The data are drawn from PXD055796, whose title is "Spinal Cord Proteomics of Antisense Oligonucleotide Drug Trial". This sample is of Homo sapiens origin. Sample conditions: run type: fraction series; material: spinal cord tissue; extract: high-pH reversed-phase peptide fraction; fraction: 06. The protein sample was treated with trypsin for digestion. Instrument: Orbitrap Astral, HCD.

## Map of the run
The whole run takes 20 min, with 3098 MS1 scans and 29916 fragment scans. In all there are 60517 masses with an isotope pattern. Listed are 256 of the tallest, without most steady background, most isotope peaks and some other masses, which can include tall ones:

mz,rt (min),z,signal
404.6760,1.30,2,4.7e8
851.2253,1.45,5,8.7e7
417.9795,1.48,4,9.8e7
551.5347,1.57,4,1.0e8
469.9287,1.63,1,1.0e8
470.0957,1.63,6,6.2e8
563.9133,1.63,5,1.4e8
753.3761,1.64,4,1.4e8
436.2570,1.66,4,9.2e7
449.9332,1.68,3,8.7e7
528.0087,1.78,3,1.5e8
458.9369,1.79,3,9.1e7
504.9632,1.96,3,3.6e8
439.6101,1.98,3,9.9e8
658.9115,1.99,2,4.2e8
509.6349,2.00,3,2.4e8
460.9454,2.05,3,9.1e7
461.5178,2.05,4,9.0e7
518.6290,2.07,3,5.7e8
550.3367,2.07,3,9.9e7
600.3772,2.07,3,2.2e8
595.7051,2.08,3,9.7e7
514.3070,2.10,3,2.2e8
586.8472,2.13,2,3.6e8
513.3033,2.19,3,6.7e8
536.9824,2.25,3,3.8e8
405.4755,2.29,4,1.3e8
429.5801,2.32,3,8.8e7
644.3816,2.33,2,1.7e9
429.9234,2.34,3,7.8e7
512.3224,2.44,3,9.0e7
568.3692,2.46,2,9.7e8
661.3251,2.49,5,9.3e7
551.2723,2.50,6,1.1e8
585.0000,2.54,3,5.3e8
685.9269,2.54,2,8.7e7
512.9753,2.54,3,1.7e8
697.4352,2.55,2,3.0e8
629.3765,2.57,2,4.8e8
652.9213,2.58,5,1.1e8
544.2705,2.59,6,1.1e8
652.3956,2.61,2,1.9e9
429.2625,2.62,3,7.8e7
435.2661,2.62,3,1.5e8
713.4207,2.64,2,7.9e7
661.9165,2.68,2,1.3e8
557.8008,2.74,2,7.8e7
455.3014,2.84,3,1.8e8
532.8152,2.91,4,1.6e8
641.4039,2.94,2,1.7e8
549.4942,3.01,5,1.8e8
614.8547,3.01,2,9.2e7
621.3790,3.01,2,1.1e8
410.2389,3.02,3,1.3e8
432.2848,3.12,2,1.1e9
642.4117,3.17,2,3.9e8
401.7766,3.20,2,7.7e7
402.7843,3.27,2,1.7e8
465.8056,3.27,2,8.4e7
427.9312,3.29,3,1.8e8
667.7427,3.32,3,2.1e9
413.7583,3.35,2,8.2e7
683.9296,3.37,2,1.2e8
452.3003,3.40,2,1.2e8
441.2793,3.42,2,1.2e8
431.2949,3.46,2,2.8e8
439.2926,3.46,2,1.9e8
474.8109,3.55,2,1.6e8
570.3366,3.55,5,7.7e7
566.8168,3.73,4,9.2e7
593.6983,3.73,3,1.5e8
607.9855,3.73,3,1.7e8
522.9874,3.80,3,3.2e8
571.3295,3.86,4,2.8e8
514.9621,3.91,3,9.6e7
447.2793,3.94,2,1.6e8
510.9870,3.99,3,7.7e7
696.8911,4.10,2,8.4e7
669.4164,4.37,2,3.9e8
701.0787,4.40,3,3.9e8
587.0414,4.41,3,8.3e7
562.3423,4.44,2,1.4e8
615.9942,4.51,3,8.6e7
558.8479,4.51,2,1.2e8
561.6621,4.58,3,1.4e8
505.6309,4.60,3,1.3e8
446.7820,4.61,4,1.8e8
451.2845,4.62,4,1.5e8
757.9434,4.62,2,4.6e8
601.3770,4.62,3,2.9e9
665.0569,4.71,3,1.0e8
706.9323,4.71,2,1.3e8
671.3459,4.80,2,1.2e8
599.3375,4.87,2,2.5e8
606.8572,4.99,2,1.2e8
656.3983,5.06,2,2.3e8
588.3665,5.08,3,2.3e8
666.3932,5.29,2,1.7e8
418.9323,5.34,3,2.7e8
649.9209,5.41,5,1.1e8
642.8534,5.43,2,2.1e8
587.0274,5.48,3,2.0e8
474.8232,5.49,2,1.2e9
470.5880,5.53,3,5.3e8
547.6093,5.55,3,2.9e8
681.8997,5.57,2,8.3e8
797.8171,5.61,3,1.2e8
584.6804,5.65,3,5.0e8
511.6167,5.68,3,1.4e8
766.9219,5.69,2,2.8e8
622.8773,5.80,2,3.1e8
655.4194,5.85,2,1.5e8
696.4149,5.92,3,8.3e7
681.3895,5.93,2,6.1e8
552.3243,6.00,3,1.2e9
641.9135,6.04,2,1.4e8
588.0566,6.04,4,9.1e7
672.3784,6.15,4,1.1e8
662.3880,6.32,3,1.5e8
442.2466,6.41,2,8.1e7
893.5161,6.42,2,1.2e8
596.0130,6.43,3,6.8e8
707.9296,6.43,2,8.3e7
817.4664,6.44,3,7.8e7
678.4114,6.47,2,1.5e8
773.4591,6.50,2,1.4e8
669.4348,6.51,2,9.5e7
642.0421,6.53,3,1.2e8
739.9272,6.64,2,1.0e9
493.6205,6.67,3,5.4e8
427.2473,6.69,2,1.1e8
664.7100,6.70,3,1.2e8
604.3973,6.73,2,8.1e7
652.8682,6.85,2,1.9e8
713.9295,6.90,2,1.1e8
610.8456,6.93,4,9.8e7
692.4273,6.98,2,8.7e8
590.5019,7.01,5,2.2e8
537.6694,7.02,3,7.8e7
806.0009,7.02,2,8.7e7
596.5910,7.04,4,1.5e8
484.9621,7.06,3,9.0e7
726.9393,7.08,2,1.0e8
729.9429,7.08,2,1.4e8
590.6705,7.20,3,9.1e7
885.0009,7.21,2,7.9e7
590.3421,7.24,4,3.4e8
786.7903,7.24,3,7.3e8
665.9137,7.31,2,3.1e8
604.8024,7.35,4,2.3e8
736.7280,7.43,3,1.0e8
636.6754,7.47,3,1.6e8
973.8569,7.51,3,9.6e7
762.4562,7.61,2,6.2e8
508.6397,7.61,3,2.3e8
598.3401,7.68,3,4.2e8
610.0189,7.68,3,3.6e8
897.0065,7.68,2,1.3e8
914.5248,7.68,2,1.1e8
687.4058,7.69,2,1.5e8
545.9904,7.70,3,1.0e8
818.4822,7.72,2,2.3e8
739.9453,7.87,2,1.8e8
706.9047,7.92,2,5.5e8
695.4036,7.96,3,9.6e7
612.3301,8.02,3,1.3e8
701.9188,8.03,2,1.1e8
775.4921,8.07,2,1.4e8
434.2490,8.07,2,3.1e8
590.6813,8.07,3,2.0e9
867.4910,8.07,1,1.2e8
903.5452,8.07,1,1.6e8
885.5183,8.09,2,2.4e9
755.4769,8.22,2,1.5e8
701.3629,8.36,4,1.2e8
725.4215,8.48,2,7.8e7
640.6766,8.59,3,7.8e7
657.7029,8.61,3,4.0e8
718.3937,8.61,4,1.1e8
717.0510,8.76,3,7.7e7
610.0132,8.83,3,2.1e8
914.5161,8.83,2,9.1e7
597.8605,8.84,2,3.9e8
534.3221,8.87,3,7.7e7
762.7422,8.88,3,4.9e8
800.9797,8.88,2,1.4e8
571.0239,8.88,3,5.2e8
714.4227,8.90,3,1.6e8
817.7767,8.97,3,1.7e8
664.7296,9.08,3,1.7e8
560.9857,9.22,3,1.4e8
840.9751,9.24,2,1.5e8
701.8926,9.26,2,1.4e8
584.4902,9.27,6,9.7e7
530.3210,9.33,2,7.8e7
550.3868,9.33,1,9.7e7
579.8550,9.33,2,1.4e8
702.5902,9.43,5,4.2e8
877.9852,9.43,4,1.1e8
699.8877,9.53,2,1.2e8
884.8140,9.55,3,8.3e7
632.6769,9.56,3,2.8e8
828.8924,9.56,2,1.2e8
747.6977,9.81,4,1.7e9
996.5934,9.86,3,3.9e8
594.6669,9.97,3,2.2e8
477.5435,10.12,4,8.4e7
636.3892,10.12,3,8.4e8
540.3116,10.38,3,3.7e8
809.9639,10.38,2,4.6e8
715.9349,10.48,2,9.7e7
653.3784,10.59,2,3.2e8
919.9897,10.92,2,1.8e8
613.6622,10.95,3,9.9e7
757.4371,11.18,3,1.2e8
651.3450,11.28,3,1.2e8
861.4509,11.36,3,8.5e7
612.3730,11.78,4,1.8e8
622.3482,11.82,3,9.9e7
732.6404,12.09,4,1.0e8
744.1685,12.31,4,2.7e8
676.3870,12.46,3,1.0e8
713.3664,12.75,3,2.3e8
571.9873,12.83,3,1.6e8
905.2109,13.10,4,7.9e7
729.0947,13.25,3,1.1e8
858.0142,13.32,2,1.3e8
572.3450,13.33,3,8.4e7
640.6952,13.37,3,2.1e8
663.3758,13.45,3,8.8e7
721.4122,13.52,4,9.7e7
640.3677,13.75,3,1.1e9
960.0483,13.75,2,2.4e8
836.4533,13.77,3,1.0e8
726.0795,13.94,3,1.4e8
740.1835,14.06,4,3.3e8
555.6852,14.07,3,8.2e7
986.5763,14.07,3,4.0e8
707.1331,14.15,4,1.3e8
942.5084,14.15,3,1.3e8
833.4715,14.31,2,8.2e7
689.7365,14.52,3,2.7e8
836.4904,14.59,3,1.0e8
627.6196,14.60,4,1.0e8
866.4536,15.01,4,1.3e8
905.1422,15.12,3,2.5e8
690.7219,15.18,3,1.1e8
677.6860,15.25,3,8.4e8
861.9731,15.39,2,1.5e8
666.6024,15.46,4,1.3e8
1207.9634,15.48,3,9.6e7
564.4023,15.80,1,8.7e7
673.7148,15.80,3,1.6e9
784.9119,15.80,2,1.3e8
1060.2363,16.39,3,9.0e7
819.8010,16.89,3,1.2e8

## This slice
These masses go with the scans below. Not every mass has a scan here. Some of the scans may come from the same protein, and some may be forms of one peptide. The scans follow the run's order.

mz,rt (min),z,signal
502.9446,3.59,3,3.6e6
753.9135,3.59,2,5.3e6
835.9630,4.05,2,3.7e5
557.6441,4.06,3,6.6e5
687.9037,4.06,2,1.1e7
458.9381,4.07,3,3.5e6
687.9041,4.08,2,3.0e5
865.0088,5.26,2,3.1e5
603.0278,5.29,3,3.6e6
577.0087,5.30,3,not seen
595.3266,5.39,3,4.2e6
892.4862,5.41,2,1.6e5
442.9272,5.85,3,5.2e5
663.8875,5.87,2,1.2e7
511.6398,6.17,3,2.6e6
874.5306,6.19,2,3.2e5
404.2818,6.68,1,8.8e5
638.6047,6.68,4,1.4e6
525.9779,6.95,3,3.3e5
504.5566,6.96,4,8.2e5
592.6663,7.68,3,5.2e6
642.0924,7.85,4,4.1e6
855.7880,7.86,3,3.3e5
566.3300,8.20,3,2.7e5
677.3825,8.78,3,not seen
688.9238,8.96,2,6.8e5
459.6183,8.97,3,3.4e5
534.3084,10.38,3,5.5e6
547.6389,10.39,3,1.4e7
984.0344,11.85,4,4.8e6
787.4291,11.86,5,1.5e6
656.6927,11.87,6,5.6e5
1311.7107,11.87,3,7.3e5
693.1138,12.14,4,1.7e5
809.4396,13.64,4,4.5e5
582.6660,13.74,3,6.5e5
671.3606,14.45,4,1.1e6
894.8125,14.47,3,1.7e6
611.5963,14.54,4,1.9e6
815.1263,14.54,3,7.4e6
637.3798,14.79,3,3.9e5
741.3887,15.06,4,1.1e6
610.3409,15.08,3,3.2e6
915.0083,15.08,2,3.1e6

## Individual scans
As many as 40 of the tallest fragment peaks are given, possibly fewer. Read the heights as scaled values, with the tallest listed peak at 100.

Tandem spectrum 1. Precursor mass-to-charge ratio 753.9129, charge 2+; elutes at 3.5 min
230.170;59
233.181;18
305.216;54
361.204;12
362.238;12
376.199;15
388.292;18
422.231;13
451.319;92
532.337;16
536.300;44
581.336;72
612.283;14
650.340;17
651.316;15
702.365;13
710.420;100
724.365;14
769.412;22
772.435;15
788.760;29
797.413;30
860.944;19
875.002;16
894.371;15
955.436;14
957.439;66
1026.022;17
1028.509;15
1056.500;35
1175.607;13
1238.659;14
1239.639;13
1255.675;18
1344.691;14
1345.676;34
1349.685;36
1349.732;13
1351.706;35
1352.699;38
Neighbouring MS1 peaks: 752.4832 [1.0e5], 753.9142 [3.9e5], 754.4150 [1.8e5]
Candidate: (tmtpro)-GSSNFC(cam)VK(tmtpro) - 98%
Labelled peaks:
whole tag	305.216
b1	362.238
y1	451.319
b3	536.300
b4	650.340
y3	710.420
a5	769.412
b5	797.413
b6	957.439
a7	1028.509
b7	1056.500

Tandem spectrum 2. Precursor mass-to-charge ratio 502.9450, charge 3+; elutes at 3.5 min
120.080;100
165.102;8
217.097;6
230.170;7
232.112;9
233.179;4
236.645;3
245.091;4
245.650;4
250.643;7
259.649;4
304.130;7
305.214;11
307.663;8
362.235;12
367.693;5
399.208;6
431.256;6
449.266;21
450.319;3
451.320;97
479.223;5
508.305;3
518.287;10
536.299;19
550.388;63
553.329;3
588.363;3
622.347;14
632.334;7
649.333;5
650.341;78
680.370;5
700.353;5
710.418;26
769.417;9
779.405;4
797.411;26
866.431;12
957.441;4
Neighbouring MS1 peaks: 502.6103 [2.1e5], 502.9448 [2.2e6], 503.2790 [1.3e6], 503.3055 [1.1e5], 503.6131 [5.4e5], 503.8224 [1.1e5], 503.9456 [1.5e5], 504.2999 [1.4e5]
The same neutral mass as scan 1, at another charge and at about the same time. Shared peaks include scan 1's b1, b3, b4, b5, b6, y1 and y3.
Candidate: (tmtpro)-GSSNFC(cam)VK(tmtpro) - 99%
Labelled peaks:
imm(F)	120.080
whole tag	305.214
b1	362.235
b2-H2O	431.256
b2	449.266
y1	451.320
a3	508.305
b3-H2O	518.287
b3	536.299
y2	550.388
a4	622.347
b4-H2O	632.334
b4	650.341
y3	710.418
a5	769.417
b5-H2O	779.405
b5	797.411
b6	957.441

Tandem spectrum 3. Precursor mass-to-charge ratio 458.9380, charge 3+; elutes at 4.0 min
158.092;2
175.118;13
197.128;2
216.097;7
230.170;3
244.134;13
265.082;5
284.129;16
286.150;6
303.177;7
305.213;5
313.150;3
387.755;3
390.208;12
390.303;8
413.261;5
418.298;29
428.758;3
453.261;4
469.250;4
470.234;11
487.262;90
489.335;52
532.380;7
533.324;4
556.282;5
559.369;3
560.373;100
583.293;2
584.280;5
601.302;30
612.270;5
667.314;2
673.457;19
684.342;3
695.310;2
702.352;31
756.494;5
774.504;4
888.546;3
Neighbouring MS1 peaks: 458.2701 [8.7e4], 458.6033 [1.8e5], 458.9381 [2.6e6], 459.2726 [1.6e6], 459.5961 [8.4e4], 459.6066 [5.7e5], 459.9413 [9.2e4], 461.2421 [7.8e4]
Candidate: (tmtpro)-IAAITNPSQR - 99%
Labelled peaks:
y1-NH3	158.092
y1	175.118
int(TN)	216.097
y4++	244.134
y2-NH3	286.150
y2	303.177
whole tag	305.213
int(TNP)	313.150
y3	390.208
a1	390.303
b1	418.298
precursor-NH3+++	453.261
y4-H2O	469.250
y4-NH3	470.234
y4	487.262
b2	489.335
a3	532.380
b3	560.373
y5-H2O	583.293
y5-NH3	584.280
y5	601.302
b4	673.457
y6-H2O	684.342
y6	702.352
b5-H2O	756.494
b5	774.504
b6	888.546

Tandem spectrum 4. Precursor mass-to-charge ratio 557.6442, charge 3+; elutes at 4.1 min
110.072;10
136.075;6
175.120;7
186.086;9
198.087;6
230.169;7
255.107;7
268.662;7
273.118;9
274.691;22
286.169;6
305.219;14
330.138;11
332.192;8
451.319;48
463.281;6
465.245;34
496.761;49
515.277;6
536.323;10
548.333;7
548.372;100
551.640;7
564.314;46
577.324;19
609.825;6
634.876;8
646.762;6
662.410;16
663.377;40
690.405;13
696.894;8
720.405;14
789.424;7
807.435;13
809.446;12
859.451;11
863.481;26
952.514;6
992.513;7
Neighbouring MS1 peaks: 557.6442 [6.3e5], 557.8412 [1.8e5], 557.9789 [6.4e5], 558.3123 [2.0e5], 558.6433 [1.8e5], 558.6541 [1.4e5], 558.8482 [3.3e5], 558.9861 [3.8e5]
Candidate: (tmtpro)-C(cam)VVGSQGMPK(tmtpro) - 99%
Labelled peaks:
int(QG)	186.086
int(GSQ-H2O)	255.107
int(GSQ)	273.118
y2++	274.691
int(GSQG)	330.138
y1	451.319
b1	465.245
a2	536.323
y2	548.372
precursor-H2O+++	551.640
b2	564.314
b3	663.377
b4	720.405
b5-H2O	789.424
b5	807.435
b7	992.513

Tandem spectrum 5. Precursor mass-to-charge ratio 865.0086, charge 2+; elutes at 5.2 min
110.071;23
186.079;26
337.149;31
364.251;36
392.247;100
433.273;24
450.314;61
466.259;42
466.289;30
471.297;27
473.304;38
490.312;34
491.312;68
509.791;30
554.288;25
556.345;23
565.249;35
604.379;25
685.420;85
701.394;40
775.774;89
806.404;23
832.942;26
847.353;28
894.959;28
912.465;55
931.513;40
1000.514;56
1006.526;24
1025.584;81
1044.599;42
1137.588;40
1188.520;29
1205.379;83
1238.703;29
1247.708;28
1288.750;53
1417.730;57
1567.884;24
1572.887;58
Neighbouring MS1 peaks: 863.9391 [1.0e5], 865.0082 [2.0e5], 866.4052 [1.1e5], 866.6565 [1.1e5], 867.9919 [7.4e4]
Candidate: (tmtpro)-SVPASNAIAYK(tmtpro) - 90%
Labelled peaks:
a1	364.251
b1	392.247
b2-H2O	473.304
b2	491.312
int(PASNAI)	554.288
y3	685.420
b7	931.513
b8	1044.599
y9	1238.703

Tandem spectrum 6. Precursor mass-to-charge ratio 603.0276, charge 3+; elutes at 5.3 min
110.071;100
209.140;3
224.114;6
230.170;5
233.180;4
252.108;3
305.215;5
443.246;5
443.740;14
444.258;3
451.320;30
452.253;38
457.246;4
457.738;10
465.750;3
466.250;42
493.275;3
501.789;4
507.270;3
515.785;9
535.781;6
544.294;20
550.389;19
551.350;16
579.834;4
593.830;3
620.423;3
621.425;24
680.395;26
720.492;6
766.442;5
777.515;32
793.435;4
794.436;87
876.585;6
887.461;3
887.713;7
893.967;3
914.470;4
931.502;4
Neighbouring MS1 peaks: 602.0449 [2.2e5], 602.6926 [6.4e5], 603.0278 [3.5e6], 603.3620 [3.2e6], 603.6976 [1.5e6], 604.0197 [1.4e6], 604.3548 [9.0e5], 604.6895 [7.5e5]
Candidate: (tmtpro)-FVENHVGVAVK(tmtpro) - 99%
Labelled peaks:
imm(H)	110.071
int(NH-CO)	224.114
int(NH)	252.108
whole tag	305.215
y1	451.320
b5-H2O++	457.246
b5-NH3++	457.738
b5++	466.250
b6-NH3++	507.270
b6++	515.785
b7-NH3++	535.781
b7++	544.294
y2	550.389
b2	551.350
b8++	593.830
y3	621.425
b3	680.395
y4	720.492
a4	766.442
y5	777.515
b4	794.436
y6	876.585
b5-NH3	914.470
b5	931.502

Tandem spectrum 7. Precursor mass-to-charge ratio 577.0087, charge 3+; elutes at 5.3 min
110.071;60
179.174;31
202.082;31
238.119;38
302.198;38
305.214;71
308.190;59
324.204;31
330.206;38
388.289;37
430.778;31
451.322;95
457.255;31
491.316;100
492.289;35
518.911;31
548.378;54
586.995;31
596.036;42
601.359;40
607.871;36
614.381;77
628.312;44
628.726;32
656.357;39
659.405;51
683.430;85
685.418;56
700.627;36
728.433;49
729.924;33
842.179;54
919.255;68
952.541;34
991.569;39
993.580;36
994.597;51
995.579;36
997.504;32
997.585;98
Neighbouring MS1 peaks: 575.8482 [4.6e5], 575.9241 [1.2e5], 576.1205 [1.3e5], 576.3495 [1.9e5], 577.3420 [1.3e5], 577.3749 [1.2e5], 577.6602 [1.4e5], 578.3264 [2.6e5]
Candidate: (tmtpro)-SVPASNAIAYK(tmtpro) - 99%
Labelled peaks:
whole tag	305.214
y1	451.322
b2	491.316
y6++	492.289
y2	614.381
b4	659.405
y3	685.418
b5-H2O	728.433

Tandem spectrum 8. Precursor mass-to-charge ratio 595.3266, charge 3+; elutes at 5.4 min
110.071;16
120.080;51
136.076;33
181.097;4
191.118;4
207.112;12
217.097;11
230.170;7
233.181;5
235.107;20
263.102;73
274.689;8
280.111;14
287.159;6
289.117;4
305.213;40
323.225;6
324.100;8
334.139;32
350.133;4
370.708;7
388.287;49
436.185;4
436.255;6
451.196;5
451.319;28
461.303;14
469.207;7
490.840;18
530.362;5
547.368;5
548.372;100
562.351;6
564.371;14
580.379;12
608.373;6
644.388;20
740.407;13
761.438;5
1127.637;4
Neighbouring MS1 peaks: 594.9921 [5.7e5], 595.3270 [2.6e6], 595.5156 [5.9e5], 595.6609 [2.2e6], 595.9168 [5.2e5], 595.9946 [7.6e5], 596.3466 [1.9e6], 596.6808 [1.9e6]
Candidate: FDAYC(cam)FK(tmtpro)PK(tmtpro) - 99%
Labelled peaks:
imm(F)	120.080
imm(Y)	136.076
a2	235.107
b2	263.102
y2++	274.689
whole tag	305.213
int(YC(cam))	324.100
b3	334.139
int(DAY)	350.133
y1	451.319
y3++	490.840
y2-H2O	530.362
y2	548.372
y4++	564.371
int(FK(tmtpro))	580.379
y5++	644.388
int(C(cam)FK(tmtpro))	740.407
y7++	761.438

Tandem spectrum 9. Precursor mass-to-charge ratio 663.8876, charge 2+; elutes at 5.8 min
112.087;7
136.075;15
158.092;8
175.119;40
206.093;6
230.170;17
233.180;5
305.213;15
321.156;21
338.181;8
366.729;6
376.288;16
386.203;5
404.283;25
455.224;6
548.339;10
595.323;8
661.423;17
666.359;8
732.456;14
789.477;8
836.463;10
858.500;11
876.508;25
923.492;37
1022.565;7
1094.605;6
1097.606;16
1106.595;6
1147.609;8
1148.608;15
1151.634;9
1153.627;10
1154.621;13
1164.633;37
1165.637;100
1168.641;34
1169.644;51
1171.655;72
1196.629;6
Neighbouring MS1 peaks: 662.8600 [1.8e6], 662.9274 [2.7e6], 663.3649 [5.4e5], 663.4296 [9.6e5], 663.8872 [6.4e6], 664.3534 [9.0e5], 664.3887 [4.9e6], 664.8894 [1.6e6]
Candidate: (tmtpro)-VSGLAGSIYR - 99%
Labelled peaks:
imm(R-NH3)	112.087
imm(Y)	136.075
y1-NH3	158.092
y1	175.119
whole tag	305.213
y2-NH3	321.156
y2	338.181
a1	376.288
b1	404.283
b3	548.339
y5	595.323
b4	661.423
y6	666.359
b5	732.456
b6	789.477
y8	836.463
b7-H2O	858.500
b7	876.508
y9	923.492

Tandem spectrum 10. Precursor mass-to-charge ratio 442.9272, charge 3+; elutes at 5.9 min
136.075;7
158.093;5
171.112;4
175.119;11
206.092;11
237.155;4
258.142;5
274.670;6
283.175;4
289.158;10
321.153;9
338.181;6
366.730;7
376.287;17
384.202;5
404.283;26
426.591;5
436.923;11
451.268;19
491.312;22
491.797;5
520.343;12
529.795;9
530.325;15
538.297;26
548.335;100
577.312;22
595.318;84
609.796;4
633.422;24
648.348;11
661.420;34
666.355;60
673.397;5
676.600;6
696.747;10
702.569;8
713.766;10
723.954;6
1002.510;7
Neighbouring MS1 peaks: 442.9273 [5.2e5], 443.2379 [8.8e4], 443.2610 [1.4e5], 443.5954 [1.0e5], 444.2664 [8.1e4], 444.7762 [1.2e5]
The same neutral mass as scan 9, in a different charge state and at about the same time. The peaks in common include scan 9's b1, b3, b4, y1, y2, y5 and y6.
Candidate: (tmtpro)-VSGLAGSIYR - 99%
Labelled peaks:
imm(Y)	136.075
y1-NH3	158.093
int(GL)	171.112
y1	175.119
int(SGL)	258.142
y5-H2O++	289.158
y2-NH3	321.153
y2	338.181
a1	376.287
b1	404.283
precursor-H2O+++	436.923
y3	451.268
b2	491.312
a3	520.343
b3-H2O	530.325
y4	538.297
b3	548.335
y5-H2O	577.312
y5	595.318
a4	633.422
y6-H2O	648.348
b4	661.420
y6	666.355

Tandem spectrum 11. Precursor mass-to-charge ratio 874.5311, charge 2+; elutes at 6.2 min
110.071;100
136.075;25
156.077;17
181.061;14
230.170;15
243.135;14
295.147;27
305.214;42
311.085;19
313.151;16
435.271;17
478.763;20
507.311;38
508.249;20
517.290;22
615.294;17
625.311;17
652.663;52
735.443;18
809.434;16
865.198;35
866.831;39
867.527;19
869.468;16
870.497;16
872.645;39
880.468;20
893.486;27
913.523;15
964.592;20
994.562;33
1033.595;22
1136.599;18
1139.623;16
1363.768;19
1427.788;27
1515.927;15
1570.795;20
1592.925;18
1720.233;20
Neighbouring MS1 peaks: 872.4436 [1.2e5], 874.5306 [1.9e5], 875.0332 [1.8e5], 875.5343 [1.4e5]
Candidate: (tmtpro)-TGAHLELSLAK(tmtpro) - 60%
Labelled peaks:
imm(H)	110.071
whole tag	305.214
b6	913.523
y6	964.592

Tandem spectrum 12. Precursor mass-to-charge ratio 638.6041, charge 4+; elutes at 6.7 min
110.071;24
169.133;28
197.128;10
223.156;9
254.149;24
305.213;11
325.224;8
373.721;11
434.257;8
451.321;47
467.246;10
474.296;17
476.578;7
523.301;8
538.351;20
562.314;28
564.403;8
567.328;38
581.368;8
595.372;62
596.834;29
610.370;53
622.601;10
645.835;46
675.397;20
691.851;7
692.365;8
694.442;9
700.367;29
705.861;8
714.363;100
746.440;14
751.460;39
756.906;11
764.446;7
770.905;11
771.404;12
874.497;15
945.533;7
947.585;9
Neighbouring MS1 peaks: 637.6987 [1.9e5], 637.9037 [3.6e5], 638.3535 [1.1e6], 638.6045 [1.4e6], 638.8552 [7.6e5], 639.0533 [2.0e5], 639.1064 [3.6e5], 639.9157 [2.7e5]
Candidate: (tmtpro)-EQLAQAM(ox)FDHIPVGVGSK(tmtpro) - 90%
Labelled peaks:
imm(H)	110.071
int(PVG)	254.149
whole tag	305.213
b1	434.257
y1	451.321
y7++	474.296
y2	538.351
b2	562.314
y3	595.372
precursor-CH4SO++++	622.601
b3	675.397
y4	694.442
b4	746.440
y5	751.460
b5	874.497
b6	945.533
y7	947.585

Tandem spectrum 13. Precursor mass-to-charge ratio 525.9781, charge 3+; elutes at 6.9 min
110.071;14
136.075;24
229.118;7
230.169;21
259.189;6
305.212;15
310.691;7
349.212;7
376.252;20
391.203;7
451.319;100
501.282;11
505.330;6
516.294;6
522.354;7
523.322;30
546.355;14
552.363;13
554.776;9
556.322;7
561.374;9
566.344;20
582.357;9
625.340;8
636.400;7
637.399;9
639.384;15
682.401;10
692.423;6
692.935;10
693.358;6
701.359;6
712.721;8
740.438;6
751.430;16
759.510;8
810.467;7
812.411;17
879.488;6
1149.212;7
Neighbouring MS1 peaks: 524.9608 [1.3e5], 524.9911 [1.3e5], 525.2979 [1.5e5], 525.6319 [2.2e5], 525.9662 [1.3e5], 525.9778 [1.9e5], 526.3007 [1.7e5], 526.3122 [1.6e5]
Candidate: (tmtpro)-ALSYASLDK(tmtpro) - 75%
Labelled peaks:
imm(Y)	136.075
whole tag	305.212
b1	376.252
y1	451.319
y2	566.344
b5	810.467
b6-H2O	879.488

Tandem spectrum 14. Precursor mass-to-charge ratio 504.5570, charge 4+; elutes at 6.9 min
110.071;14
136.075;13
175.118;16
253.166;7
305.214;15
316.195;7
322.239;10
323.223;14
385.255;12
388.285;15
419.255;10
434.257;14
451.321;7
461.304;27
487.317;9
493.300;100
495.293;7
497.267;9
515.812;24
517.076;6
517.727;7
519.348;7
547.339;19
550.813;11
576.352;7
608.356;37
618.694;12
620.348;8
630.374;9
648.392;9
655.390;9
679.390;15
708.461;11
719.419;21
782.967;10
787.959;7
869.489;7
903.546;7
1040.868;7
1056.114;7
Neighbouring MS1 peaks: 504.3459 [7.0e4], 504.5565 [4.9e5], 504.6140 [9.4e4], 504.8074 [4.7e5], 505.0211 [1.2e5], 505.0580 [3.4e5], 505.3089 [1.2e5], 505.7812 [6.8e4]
Candidate: (tmtpro)-EIVIRDPYALRPLR - 90%
Labelled peaks:
imm(Y)	136.075
y1	175.118
whole tag	305.214
y3	385.255
b1	434.257
y8++	493.300
b6++	515.812
a2	519.348
b2	547.339
y9++	550.813
y10-NH3++	620.348
y13-NH3++	782.967

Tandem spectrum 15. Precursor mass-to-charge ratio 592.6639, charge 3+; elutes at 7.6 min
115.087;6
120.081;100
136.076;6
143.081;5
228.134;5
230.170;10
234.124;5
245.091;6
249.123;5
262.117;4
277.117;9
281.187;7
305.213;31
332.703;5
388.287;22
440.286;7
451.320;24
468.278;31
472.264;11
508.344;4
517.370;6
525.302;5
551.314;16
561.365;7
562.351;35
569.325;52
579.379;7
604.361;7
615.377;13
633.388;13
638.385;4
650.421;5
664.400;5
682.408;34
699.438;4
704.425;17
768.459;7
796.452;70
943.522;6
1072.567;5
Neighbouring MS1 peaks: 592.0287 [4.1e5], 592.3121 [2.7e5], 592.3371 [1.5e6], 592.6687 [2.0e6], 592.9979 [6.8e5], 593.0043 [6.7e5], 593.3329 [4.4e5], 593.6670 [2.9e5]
Candidate: unknown

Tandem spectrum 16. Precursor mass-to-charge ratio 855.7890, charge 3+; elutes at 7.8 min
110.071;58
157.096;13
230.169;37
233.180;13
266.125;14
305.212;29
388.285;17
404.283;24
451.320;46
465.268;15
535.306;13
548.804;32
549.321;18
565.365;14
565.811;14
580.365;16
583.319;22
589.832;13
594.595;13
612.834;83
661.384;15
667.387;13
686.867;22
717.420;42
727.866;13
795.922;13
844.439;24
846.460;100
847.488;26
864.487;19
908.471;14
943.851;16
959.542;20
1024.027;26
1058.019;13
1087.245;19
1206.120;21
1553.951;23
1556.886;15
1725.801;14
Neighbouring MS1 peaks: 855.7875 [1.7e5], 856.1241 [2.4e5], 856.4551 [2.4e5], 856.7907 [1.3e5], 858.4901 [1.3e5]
Candidate: (tmtpro)-VQEANIHQFMAQFHEK(tmtpro) - 99%
Labelled peaks:
imm(H)	110.071
int(HQ)	266.125
whole tag	305.212
b1	404.283
y1	451.320
b7++	548.804
y2	580.365
b8++	612.834
b3	661.384
y3	717.420
b5	846.460
y4	864.487
y12-H2O++	908.471
b6	959.542
b15++	1058.019

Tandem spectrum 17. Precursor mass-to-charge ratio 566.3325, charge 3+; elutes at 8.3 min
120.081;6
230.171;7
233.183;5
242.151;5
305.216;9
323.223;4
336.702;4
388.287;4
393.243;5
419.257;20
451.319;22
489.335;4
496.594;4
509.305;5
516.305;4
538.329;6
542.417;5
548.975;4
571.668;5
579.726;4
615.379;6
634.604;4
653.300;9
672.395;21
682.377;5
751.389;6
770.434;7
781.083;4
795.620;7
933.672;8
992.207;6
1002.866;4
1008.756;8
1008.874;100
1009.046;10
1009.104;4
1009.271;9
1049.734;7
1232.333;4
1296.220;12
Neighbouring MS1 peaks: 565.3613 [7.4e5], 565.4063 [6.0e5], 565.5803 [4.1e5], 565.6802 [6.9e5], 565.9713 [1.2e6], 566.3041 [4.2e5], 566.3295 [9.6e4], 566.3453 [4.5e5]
Candidate: (tmtpro)-NPVGIAAGFDK(tmtpro) - 99%
Labelled peaks:
imm(F)	120.081
int(GIA)	242.151
whole tag	305.216
b1	419.257
y1	451.319
int(PVGIAA)	509.305
b2	516.305
b3	615.379
b4	672.395
y4	770.434

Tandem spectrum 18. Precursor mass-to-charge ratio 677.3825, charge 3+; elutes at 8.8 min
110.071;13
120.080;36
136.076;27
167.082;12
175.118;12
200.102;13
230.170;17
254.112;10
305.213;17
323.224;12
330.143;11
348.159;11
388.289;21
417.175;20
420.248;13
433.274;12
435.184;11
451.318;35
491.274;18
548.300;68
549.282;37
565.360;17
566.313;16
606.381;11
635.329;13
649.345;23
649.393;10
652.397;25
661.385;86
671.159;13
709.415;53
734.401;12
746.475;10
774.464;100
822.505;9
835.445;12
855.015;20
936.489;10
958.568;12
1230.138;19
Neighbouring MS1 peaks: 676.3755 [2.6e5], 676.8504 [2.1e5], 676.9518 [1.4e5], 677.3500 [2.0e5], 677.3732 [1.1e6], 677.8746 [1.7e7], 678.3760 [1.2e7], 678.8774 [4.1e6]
Candidate: (tmtpro)-QDLIPSYSLGSNK(tmtpro) - 99%
Labelled peaks:
imm(Y)	136.076
whole tag	305.213
int(PSY-H2O)	330.143
int(PSY)	348.159
b1	433.274
int(PSYS)	435.184
y1	451.318
b2	548.300
y2	565.360
y3	652.397
b3	661.385
y4	709.415
a4	746.475
b4	774.464
y5	822.505
b6	958.568

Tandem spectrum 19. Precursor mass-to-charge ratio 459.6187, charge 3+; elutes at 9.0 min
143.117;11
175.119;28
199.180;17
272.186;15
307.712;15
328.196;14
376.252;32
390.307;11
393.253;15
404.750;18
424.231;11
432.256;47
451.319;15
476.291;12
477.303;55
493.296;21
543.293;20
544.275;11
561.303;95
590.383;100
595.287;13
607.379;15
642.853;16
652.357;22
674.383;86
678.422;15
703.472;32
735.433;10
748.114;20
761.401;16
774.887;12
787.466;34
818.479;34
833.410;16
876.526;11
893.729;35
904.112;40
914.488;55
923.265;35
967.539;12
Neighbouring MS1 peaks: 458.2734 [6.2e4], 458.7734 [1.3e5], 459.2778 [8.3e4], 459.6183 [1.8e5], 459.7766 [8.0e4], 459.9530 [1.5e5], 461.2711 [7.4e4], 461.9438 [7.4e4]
Candidate: (tmtpro)-ATLLLESGIR - 99%
Labelled peaks:
y1	175.119
y3-NH3	328.196
b1	376.252
y4	432.256
b2	477.303
y5-H2O	543.293
y5-NH3	544.275
y5	561.303
b3	590.383
y6	674.383
b4	703.472
y7	787.466

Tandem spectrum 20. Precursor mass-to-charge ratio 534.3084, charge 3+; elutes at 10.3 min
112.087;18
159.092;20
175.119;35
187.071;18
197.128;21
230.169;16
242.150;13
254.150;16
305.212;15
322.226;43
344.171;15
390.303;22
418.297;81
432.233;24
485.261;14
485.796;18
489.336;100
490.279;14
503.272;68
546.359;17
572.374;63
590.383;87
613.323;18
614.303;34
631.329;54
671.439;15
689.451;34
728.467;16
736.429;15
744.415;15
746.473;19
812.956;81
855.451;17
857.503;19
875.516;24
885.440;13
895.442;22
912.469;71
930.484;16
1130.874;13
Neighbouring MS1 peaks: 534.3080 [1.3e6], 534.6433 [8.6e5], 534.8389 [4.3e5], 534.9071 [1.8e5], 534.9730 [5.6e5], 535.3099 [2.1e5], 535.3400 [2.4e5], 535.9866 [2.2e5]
Candidate: (tmtpro)-LATVGE(-h2o)LQAAWR - 90%
Labelled peaks:
imm(R-NH3)	112.087
imm(W)	159.092
y1	175.119
int(LQ)	242.150
whole tag	305.212
y2-NH3	344.171
a1	390.303
b1	418.297
y3	432.233
y4-H2O	485.261
b2	489.336
y4	503.272
b3-H2O	572.374
b3	590.383
y5-NH3	614.303
y5	631.329
b4-H2O	671.439
b4	689.451
b5-H2O	728.467
y6	744.415
b5	746.473
y7	855.451
b6	857.503
y8-NH3	895.442
y8	912.469

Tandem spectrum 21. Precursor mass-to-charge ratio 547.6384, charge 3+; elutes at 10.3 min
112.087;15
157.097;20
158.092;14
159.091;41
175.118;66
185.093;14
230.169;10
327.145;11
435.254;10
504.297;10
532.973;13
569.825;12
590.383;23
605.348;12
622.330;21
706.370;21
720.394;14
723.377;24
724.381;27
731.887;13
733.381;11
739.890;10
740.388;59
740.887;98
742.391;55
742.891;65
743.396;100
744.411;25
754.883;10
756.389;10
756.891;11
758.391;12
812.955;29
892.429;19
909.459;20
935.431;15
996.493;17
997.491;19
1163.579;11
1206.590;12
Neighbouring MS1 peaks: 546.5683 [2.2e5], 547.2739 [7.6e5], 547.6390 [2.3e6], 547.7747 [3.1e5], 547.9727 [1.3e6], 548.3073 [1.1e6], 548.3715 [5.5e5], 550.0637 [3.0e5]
Candidate: (tmtpro)-LATVGELQAAWR, carrying a sodium ion in place of a proton (+21.982 Da) at an undetermined site - 35%
Labelled peaks:
imm(R-NH3)	112.087
y1-NH3	158.092
imm(W)	159.091
y1	175.118
b3	590.383
y6	744.411
y8-NH3	935.431
y11-NH3	1206.590

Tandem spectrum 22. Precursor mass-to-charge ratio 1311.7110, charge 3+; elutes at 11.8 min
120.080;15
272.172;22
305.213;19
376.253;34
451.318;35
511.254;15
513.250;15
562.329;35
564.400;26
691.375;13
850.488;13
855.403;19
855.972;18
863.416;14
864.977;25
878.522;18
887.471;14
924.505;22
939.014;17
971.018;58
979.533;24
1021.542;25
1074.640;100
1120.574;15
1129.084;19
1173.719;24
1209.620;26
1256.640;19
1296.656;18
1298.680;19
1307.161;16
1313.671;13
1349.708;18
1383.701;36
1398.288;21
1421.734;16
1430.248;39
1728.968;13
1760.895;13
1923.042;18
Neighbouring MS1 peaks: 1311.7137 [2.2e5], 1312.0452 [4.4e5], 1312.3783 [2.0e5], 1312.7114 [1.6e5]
Candidate: (tmtpro)-AWEGNYLASK(tmtpro)PDTPQTSGTFVPVANELK(tmtpro) - 99%
Labelled peaks:
imm(F)	120.080
whole tag	305.213
b1	376.253
y1	451.318
b2	562.329
y2	564.400
b3	691.375
b10-H2O++	855.972
b10++	864.977
y5	878.522
b12++	971.018
b13++	1021.542
y7	1074.640
b7-H2O	1120.574
y8	1173.719
b8	1209.620
b18++	1256.640
b9	1296.656
b19-NH3++	1298.680
b19++	1307.161
y21++	1398.288
b21-NH3++	1421.734
b21++	1430.248
b10	1728.968
b12-H2O	1923.042

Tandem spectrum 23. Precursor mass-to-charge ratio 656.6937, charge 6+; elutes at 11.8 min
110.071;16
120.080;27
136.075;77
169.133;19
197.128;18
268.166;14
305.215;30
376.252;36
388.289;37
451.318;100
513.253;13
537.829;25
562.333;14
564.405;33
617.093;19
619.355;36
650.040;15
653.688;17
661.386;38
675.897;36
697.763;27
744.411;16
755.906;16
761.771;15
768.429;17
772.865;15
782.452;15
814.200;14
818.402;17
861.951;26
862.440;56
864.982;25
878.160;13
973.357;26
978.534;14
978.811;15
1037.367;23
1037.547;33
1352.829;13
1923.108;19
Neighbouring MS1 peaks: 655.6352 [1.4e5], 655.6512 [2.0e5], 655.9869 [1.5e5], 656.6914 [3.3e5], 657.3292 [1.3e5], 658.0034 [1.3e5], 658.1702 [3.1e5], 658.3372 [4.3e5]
Candidate: (tmtpro)-AWEGNYLASK(tmtpro)PDTPQTSGTFVPVANELK(tmtpro) via the M+2 peak - 90%
Labelled peaks:
imm(F)	120.080
imm(Y)	136.075
int(PVA)	268.166
whole tag	305.215
b1	376.252
y1	451.318
y7++	537.829
b2	562.333
y2	564.405
b5	862.440
b10++	864.982

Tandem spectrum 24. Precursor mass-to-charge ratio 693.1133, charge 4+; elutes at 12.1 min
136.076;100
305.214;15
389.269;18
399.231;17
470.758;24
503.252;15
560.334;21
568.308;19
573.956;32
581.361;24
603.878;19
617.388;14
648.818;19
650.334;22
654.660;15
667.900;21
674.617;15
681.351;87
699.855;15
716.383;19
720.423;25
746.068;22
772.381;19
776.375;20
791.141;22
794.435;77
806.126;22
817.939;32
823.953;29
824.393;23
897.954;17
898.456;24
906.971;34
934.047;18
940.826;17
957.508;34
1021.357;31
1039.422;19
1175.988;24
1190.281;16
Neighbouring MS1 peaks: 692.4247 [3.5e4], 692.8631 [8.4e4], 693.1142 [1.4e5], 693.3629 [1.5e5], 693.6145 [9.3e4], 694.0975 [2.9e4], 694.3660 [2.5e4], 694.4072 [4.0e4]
Candidate: (tmtpro)-FDNLYC(cam)C(cam)RESILDGLK(tmtpro)R via the M+2 peak - 45%
Labelled peaks:
imm(Y)	136.076
whole tag	305.214
y4++	389.269
y9++	667.900
b3	681.351
b4	794.435

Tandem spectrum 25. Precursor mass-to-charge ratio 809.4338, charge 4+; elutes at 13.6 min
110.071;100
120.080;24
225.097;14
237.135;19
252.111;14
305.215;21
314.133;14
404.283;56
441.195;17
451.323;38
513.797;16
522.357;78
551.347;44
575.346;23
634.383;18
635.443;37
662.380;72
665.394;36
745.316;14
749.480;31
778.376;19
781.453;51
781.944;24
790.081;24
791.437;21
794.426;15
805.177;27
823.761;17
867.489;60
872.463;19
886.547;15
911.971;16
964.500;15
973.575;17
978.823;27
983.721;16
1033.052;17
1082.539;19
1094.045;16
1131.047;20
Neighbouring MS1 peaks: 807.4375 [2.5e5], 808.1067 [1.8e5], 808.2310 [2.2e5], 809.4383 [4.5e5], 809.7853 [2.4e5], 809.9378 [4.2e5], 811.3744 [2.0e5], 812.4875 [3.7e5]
Candidate: (tmtpro)-VFNTTPDDLDLHVIYDVSHNIAK(tmtpro) - 99%
Labelled peaks:
imm(H)	110.071
imm(F)	120.080
int(SH)	225.097
int(HV)	237.135
int(HN)	252.111
whole tag	305.215
int(TPD)	314.133
b1	404.283
int(PDDL)	441.195
y1	451.323
y2	522.357
b2	551.347
y3	635.443
b3	665.394
y4	749.480
y11++	781.944
y18+++	790.081
precursor-NH3++++	805.177
y19+++	823.761
b5	867.489
y5	886.547
y6	973.575

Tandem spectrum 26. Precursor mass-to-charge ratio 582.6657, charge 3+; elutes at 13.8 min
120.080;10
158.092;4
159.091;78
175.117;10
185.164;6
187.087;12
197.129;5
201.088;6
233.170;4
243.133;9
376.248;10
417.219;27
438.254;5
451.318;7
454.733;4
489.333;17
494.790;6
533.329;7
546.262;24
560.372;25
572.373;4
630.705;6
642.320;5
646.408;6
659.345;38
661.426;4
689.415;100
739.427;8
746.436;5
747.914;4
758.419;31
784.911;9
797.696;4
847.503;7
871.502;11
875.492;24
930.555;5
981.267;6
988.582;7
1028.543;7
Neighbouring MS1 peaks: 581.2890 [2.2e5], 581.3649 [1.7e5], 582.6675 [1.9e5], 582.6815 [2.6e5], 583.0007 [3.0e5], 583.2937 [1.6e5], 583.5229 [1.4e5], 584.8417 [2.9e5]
Candidate: (tmtpro)-ALAEWLVLEANGR - 99%
Labelled peaks:
y1-NH3	158.092
imm(W)	159.091
y1	175.117
int(AE)	201.088
int(LE)	243.133
b1	376.248
y4	417.219
b2	489.333
y5	546.262
b3	560.372
y6-NH3	642.320
y6	659.345
b4	689.415
y7	758.419
a5	847.503
y8	871.502
b5	875.492
b6	988.582

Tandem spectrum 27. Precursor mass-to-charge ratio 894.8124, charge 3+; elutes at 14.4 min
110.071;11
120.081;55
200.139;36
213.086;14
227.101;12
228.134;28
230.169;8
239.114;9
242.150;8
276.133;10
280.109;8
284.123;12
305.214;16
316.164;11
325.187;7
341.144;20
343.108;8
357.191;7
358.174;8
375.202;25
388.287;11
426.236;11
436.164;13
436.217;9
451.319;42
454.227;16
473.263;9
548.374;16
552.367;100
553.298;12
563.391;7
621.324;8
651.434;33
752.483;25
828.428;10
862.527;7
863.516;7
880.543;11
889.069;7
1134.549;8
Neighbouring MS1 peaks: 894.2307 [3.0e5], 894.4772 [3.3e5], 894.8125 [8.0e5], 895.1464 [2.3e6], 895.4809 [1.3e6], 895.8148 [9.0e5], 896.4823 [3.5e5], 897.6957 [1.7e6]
Candidate: NLFPENLVQAC(cam)FQQIQTVTK(tmtpro) - 90%
Labelled peaks:
imm(F)	120.081
a2	200.139
int(PE)	227.101
b2	228.134
int(QI)	242.150
int(FQ)	276.133
whole tag	305.214
int(PEN)	341.144
b3-H2O	357.191
b3-NH3	358.174
b3	375.202
int(C(cam)FQ)	436.164
y1	451.319
int(PENL)	454.227
y2	552.367
int(PENLV)	553.298
y3	651.434
y4	752.483
b7	828.428
y5-H2O	862.527
y5-NH3	863.516
y5	880.543

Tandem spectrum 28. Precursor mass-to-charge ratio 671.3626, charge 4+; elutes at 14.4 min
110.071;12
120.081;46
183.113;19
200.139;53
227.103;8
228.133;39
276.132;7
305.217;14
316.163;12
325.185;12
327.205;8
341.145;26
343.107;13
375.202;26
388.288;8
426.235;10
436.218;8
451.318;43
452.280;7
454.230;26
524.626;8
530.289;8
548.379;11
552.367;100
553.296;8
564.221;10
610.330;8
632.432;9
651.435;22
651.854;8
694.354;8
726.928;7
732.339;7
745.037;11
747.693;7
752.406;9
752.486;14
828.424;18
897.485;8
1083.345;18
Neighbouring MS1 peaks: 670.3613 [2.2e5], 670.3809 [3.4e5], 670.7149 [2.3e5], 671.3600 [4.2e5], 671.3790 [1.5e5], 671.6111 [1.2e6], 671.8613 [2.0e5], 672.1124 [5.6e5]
Same neutral mass as scan 27, at another charge and at about the same time. Recurring here: that scan's b2, b3, b7, y1, y2, y3 and y4.
Candidate: NLFPENLVQAC(cam)FQQIQTVTK(tmtpro) - 90%
Labelled peaks:
imm(F)	120.081
a2	200.139
int(PE)	227.103
b2	228.133
int(FQ)	276.132
int(NLV)	327.205
int(PEN)	341.145
b3	375.202
y1	451.318
int(PENL)	454.230
y2	552.367
int(PENLV)	553.296
int(C(cam)FQQ)	564.221
y3	651.435
y4	752.486
b7	828.424

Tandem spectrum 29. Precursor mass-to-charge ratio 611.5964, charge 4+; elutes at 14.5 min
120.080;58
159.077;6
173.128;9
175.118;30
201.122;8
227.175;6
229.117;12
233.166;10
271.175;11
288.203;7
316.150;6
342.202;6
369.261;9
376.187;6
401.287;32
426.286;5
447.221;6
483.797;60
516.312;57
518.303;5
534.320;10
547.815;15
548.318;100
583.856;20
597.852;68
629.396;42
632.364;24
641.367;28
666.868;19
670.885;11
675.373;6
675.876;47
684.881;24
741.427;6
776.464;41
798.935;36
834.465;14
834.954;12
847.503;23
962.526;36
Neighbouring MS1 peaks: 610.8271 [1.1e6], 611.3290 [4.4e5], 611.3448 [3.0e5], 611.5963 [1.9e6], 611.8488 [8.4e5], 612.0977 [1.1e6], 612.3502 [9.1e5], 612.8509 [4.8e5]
Candidate: (tmtpro)-K(tmtpro)NDEVSSLDAFLDLIR - 99%
Labelled peaks:
imm(F)	120.080
int(SL-CO)	173.128
y1	175.118
int(SL)	201.122
int(LI)	227.175
int(EV)	229.117
y2-NH3	271.175
y2	288.203
int(EVS)	316.150
int(LDL)	342.202
b1++	369.261
int(FLD)	376.187
y3	401.287
b2++	426.286
int(LDAF)	447.221
b3++	483.797
y4	516.312
b4++	548.318
b5++	597.852
y5	629.396
b6-H2O++	632.364
b6++	641.367
b7-H2O++	675.876
b7++	684.881
b8++	741.427
y6	776.464
b9++	798.935
b10++	834.465
y7	847.503
y8	962.526

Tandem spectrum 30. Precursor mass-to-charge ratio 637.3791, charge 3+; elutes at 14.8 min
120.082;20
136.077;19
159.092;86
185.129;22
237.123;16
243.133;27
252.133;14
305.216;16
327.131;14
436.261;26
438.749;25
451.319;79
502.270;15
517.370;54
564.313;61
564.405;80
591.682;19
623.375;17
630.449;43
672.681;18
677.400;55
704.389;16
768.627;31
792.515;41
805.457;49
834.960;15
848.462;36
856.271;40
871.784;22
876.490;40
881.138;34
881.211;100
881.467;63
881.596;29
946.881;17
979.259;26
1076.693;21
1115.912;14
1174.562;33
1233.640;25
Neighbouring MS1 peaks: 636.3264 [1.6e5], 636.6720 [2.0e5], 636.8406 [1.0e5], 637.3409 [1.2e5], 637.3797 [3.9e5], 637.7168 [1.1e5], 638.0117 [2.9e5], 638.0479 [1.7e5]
Candidate: (tmtpro)-MAGLQALEDIIK(tmtpro) - 99%
Labelled peaks:
whole tag	305.216
b1	436.261
y1	451.319
b3	564.313
y2	564.405
b4	677.400
y4	792.515
b5	805.457
b6	876.490
b9	1233.640

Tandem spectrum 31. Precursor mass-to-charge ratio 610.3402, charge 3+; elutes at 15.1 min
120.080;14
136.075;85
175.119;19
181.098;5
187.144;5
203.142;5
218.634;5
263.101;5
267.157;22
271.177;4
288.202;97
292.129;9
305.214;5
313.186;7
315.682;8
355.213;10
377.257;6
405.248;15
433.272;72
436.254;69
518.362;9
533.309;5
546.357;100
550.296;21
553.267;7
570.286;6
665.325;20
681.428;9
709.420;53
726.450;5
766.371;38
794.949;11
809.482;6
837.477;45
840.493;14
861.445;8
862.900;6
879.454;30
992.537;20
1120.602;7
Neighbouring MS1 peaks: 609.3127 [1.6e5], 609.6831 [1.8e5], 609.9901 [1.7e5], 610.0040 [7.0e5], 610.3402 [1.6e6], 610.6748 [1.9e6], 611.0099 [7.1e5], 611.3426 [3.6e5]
Candidate: (tmtpro)-QLYQILTDFDIR - 99%
Labelled peaks:
imm(F)	120.080
imm(Y)	136.075
y1	175.119
int(DF)	263.101
y2-NH3	271.177
y2	288.202
int(YQ)	292.129
whole tag	305.214
b1	433.272
a2	518.362
b2	546.357
y4	550.296
y5	665.325
a3	681.428
b3	709.420
y6	766.371
a4	809.482
b4	837.477
y7-H2O	861.445
y7	879.454
y8	992.537
y9	1120.602

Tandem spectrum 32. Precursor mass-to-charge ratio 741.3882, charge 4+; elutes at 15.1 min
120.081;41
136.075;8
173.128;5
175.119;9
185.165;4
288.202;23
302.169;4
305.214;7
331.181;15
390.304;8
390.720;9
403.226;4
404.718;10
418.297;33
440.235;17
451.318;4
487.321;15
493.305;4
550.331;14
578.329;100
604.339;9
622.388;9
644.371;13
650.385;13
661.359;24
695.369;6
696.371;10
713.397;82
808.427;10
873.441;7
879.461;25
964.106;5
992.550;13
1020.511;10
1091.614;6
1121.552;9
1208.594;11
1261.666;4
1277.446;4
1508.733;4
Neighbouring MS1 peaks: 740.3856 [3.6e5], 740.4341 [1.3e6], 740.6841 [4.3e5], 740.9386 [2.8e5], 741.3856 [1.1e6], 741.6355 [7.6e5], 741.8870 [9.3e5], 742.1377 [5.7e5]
Candidate: (tmtpro)-NGQGFALVYSITAQSTFNDLQDLR - 99%
Labelled peaks:
imm(F)	120.081
imm(Y)	136.075
y1	175.119
y2	288.202
int(SIT)	302.169
whole tag	305.214
y3	403.226
b3	604.339
y5	644.371
b4	661.359
b5	808.427
y7	873.441
b6	879.461
b7	992.550
y8	1020.511
b8	1091.614
y9	1121.552
y10	1208.594
y13	1508.733

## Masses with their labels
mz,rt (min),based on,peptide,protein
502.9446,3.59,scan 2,(tmtpro)-GSSNFC(cam)VK(tmtpro),AHCYL1
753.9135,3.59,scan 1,(tmtpro)-GSSNFC(cam)VK(tmtpro),AHCYL1
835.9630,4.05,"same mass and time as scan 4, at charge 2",(tmtpro)-C(cam)VVGSQGMPK(tmtpro),TCP1
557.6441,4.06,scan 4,(tmtpro)-C(cam)VVGSQGMPK(tmtpro),TCP1
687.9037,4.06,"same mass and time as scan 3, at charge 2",(tmtpro)-IAAITNPSQR,MYO1D
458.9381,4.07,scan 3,(tmtpro)-IAAITNPSQR,MYO1D
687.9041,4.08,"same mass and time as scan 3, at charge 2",(tmtpro)-IAAITNPSQR,MYO1D
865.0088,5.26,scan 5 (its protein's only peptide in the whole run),(tmtpro)-SVPASNAIAYK(tmtpro),DENND4C (rests on one peptide)
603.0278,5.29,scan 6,(tmtpro)-FVENHVGVAVK(tmtpro),ADSS1
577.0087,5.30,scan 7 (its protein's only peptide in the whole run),(tmtpro)-SVPASNAIAYK(tmtpro),DENND4C (rests on one peptide)
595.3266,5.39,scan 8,FDAYC(cam)FK(tmtpro)PK(tmtpro),VCAN
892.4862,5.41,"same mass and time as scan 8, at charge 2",FDAYC(cam)FK(tmtpro)PK(tmtpro),VCAN
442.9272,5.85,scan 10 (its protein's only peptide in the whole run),(tmtpro)-VSGLAGSIYR,MAPK8IP3 (or a close relative) (rests on one peptide)
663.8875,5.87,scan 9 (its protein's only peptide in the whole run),(tmtpro)-VSGLAGSIYR,MAPK8IP3 (or a close relative) (rests on one peptide)
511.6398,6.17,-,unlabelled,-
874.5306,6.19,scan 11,(tmtpro)-TGAHLELSLAK(tmtpro) (uncertain),"HDLBP, if the peptide is right"
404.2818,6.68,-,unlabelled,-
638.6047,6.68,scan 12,(tmtpro)-EQLAQAM(ox)FDHIPVGVGSK(tmtpro),RTCB
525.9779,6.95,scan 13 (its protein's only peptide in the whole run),(tmtpro)-ALSYASLDK(tmtpro) (uncertain),"RICTOR, if the peptide is right (rests on one peptide)"
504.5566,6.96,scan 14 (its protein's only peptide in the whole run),(tmtpro)-EIVIRDPYALRPLR,PHKG1 (rests on one peptide)
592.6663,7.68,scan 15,unlabelled,-
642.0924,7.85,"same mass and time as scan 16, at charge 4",(tmtpro)-VQEANIHQFMAQFHEK(tmtpro),UBE4A
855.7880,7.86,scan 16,(tmtpro)-VQEANIHQFMAQFHEK(tmtpro),UBE4A
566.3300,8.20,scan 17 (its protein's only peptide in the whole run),(tmtpro)-NPVGIAAGFDK(tmtpro),DHODH (rests on one peptide)
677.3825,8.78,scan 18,(tmtpro)-QDLIPSYSLGSNK(tmtpro),KIF13B
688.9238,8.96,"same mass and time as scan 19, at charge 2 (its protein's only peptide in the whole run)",(tmtpro)-ATLLLESGIR,NEMF (rests on one peptide)
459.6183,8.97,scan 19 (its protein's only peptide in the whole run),(tmtpro)-ATLLLESGIR,NEMF (rests on one peptide)
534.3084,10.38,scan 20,(tmtpro)-LATVGE(-h2o)LQAAWR,VCAN
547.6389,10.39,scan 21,"(tmtpro)-LATVGELQAAWR plus a sodium ion in place of a proton (+21.982 Da), site not determined (only a guess)","VCAN, if the peptide is right"
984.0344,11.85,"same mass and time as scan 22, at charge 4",(tmtpro)-AWEGNYLASK(tmtpro)PDTPQTSGTFVPVANELK(tmtpro),MYO1D
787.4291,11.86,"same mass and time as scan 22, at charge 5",(tmtpro)-AWEGNYLASK(tmtpro)PDTPQTSGTFVPVANELK(tmtpro),MYO1D
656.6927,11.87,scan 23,(tmtpro)-AWEGNYLASK(tmtpro)PDTPQTSGTFVPVANELK(tmtpro) via the M+2 peak,MYO1D
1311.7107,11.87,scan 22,(tmtpro)-AWEGNYLASK(tmtpro)PDTPQTSGTFVPVANELK(tmtpro),MYO1D
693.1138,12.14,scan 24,(tmtpro)-FDNLYC(cam)C(cam)RESILDGLK(tmtpro)R via the M+2 peak (only a guess),"AHCYL1 (or a close relative), if the peptide is right"
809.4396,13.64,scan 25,(tmtpro)-VFNTTPDDLDLHVIYDVSHNIAK(tmtpro),RTCB
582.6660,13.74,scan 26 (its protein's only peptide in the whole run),(tmtpro)-ALAEWLVLEANGR,HSD3B7 (rests on one peptide)
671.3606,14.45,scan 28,NLFPENLVQAC(cam)FQQIQTVTK(tmtpro),SLC1A2
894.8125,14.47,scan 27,NLFPENLVQAC(cam)FQQIQTVTK(tmtpro),SLC1A2
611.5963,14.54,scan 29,(tmtpro)-K(tmtpro)NDEVSSLDAFLDLIR,SLC1A2
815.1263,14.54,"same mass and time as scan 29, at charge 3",(tmtpro)-K(tmtpro)NDEVSSLDAFLDLIR,SLC1A2
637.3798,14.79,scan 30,(tmtpro)-MAGLQALEDIIK(tmtpro),HEATR5B
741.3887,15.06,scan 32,(tmtpro)-NGQGFALVYSITAQSTFNDLQDLR,RAP1A (or a close relative)
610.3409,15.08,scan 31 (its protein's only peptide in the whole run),(tmtpro)-QLYQILTDFDIR,CSNK2A2 (rests on one peptide)
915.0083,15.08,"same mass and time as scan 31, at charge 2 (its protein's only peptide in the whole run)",(tmtpro)-QLYQILTDFDIR,CSNK2A2 (rests on one peptide)

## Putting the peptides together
- Scans 3, 22 and 23: 2 peptides of Unconventional myosin-Id (MYO1D, O94832). These scans cover residues 119-128 and 822-849 of its 1006 residues.
- Scans 8 and 20: 2 peptides of Versican core protein (VCAN, P13611). These scans cover residues 277-288 and 341-349 of its 3396 residues. Scan 21 may belong here too.
- Scans 12 and 25: 2 peptides of RNA-splicing ligase RtcB homolog (RTCB, Q9Y3I0). These scans cover residues 141-158 and 335-357 of its 505 residues.
- Scans 27, 28 and 29: 2 peptides of Excitatory amino acid transporter 2 (SLC1A2, P43004). These scans cover residues 158-193 of its 574 residues.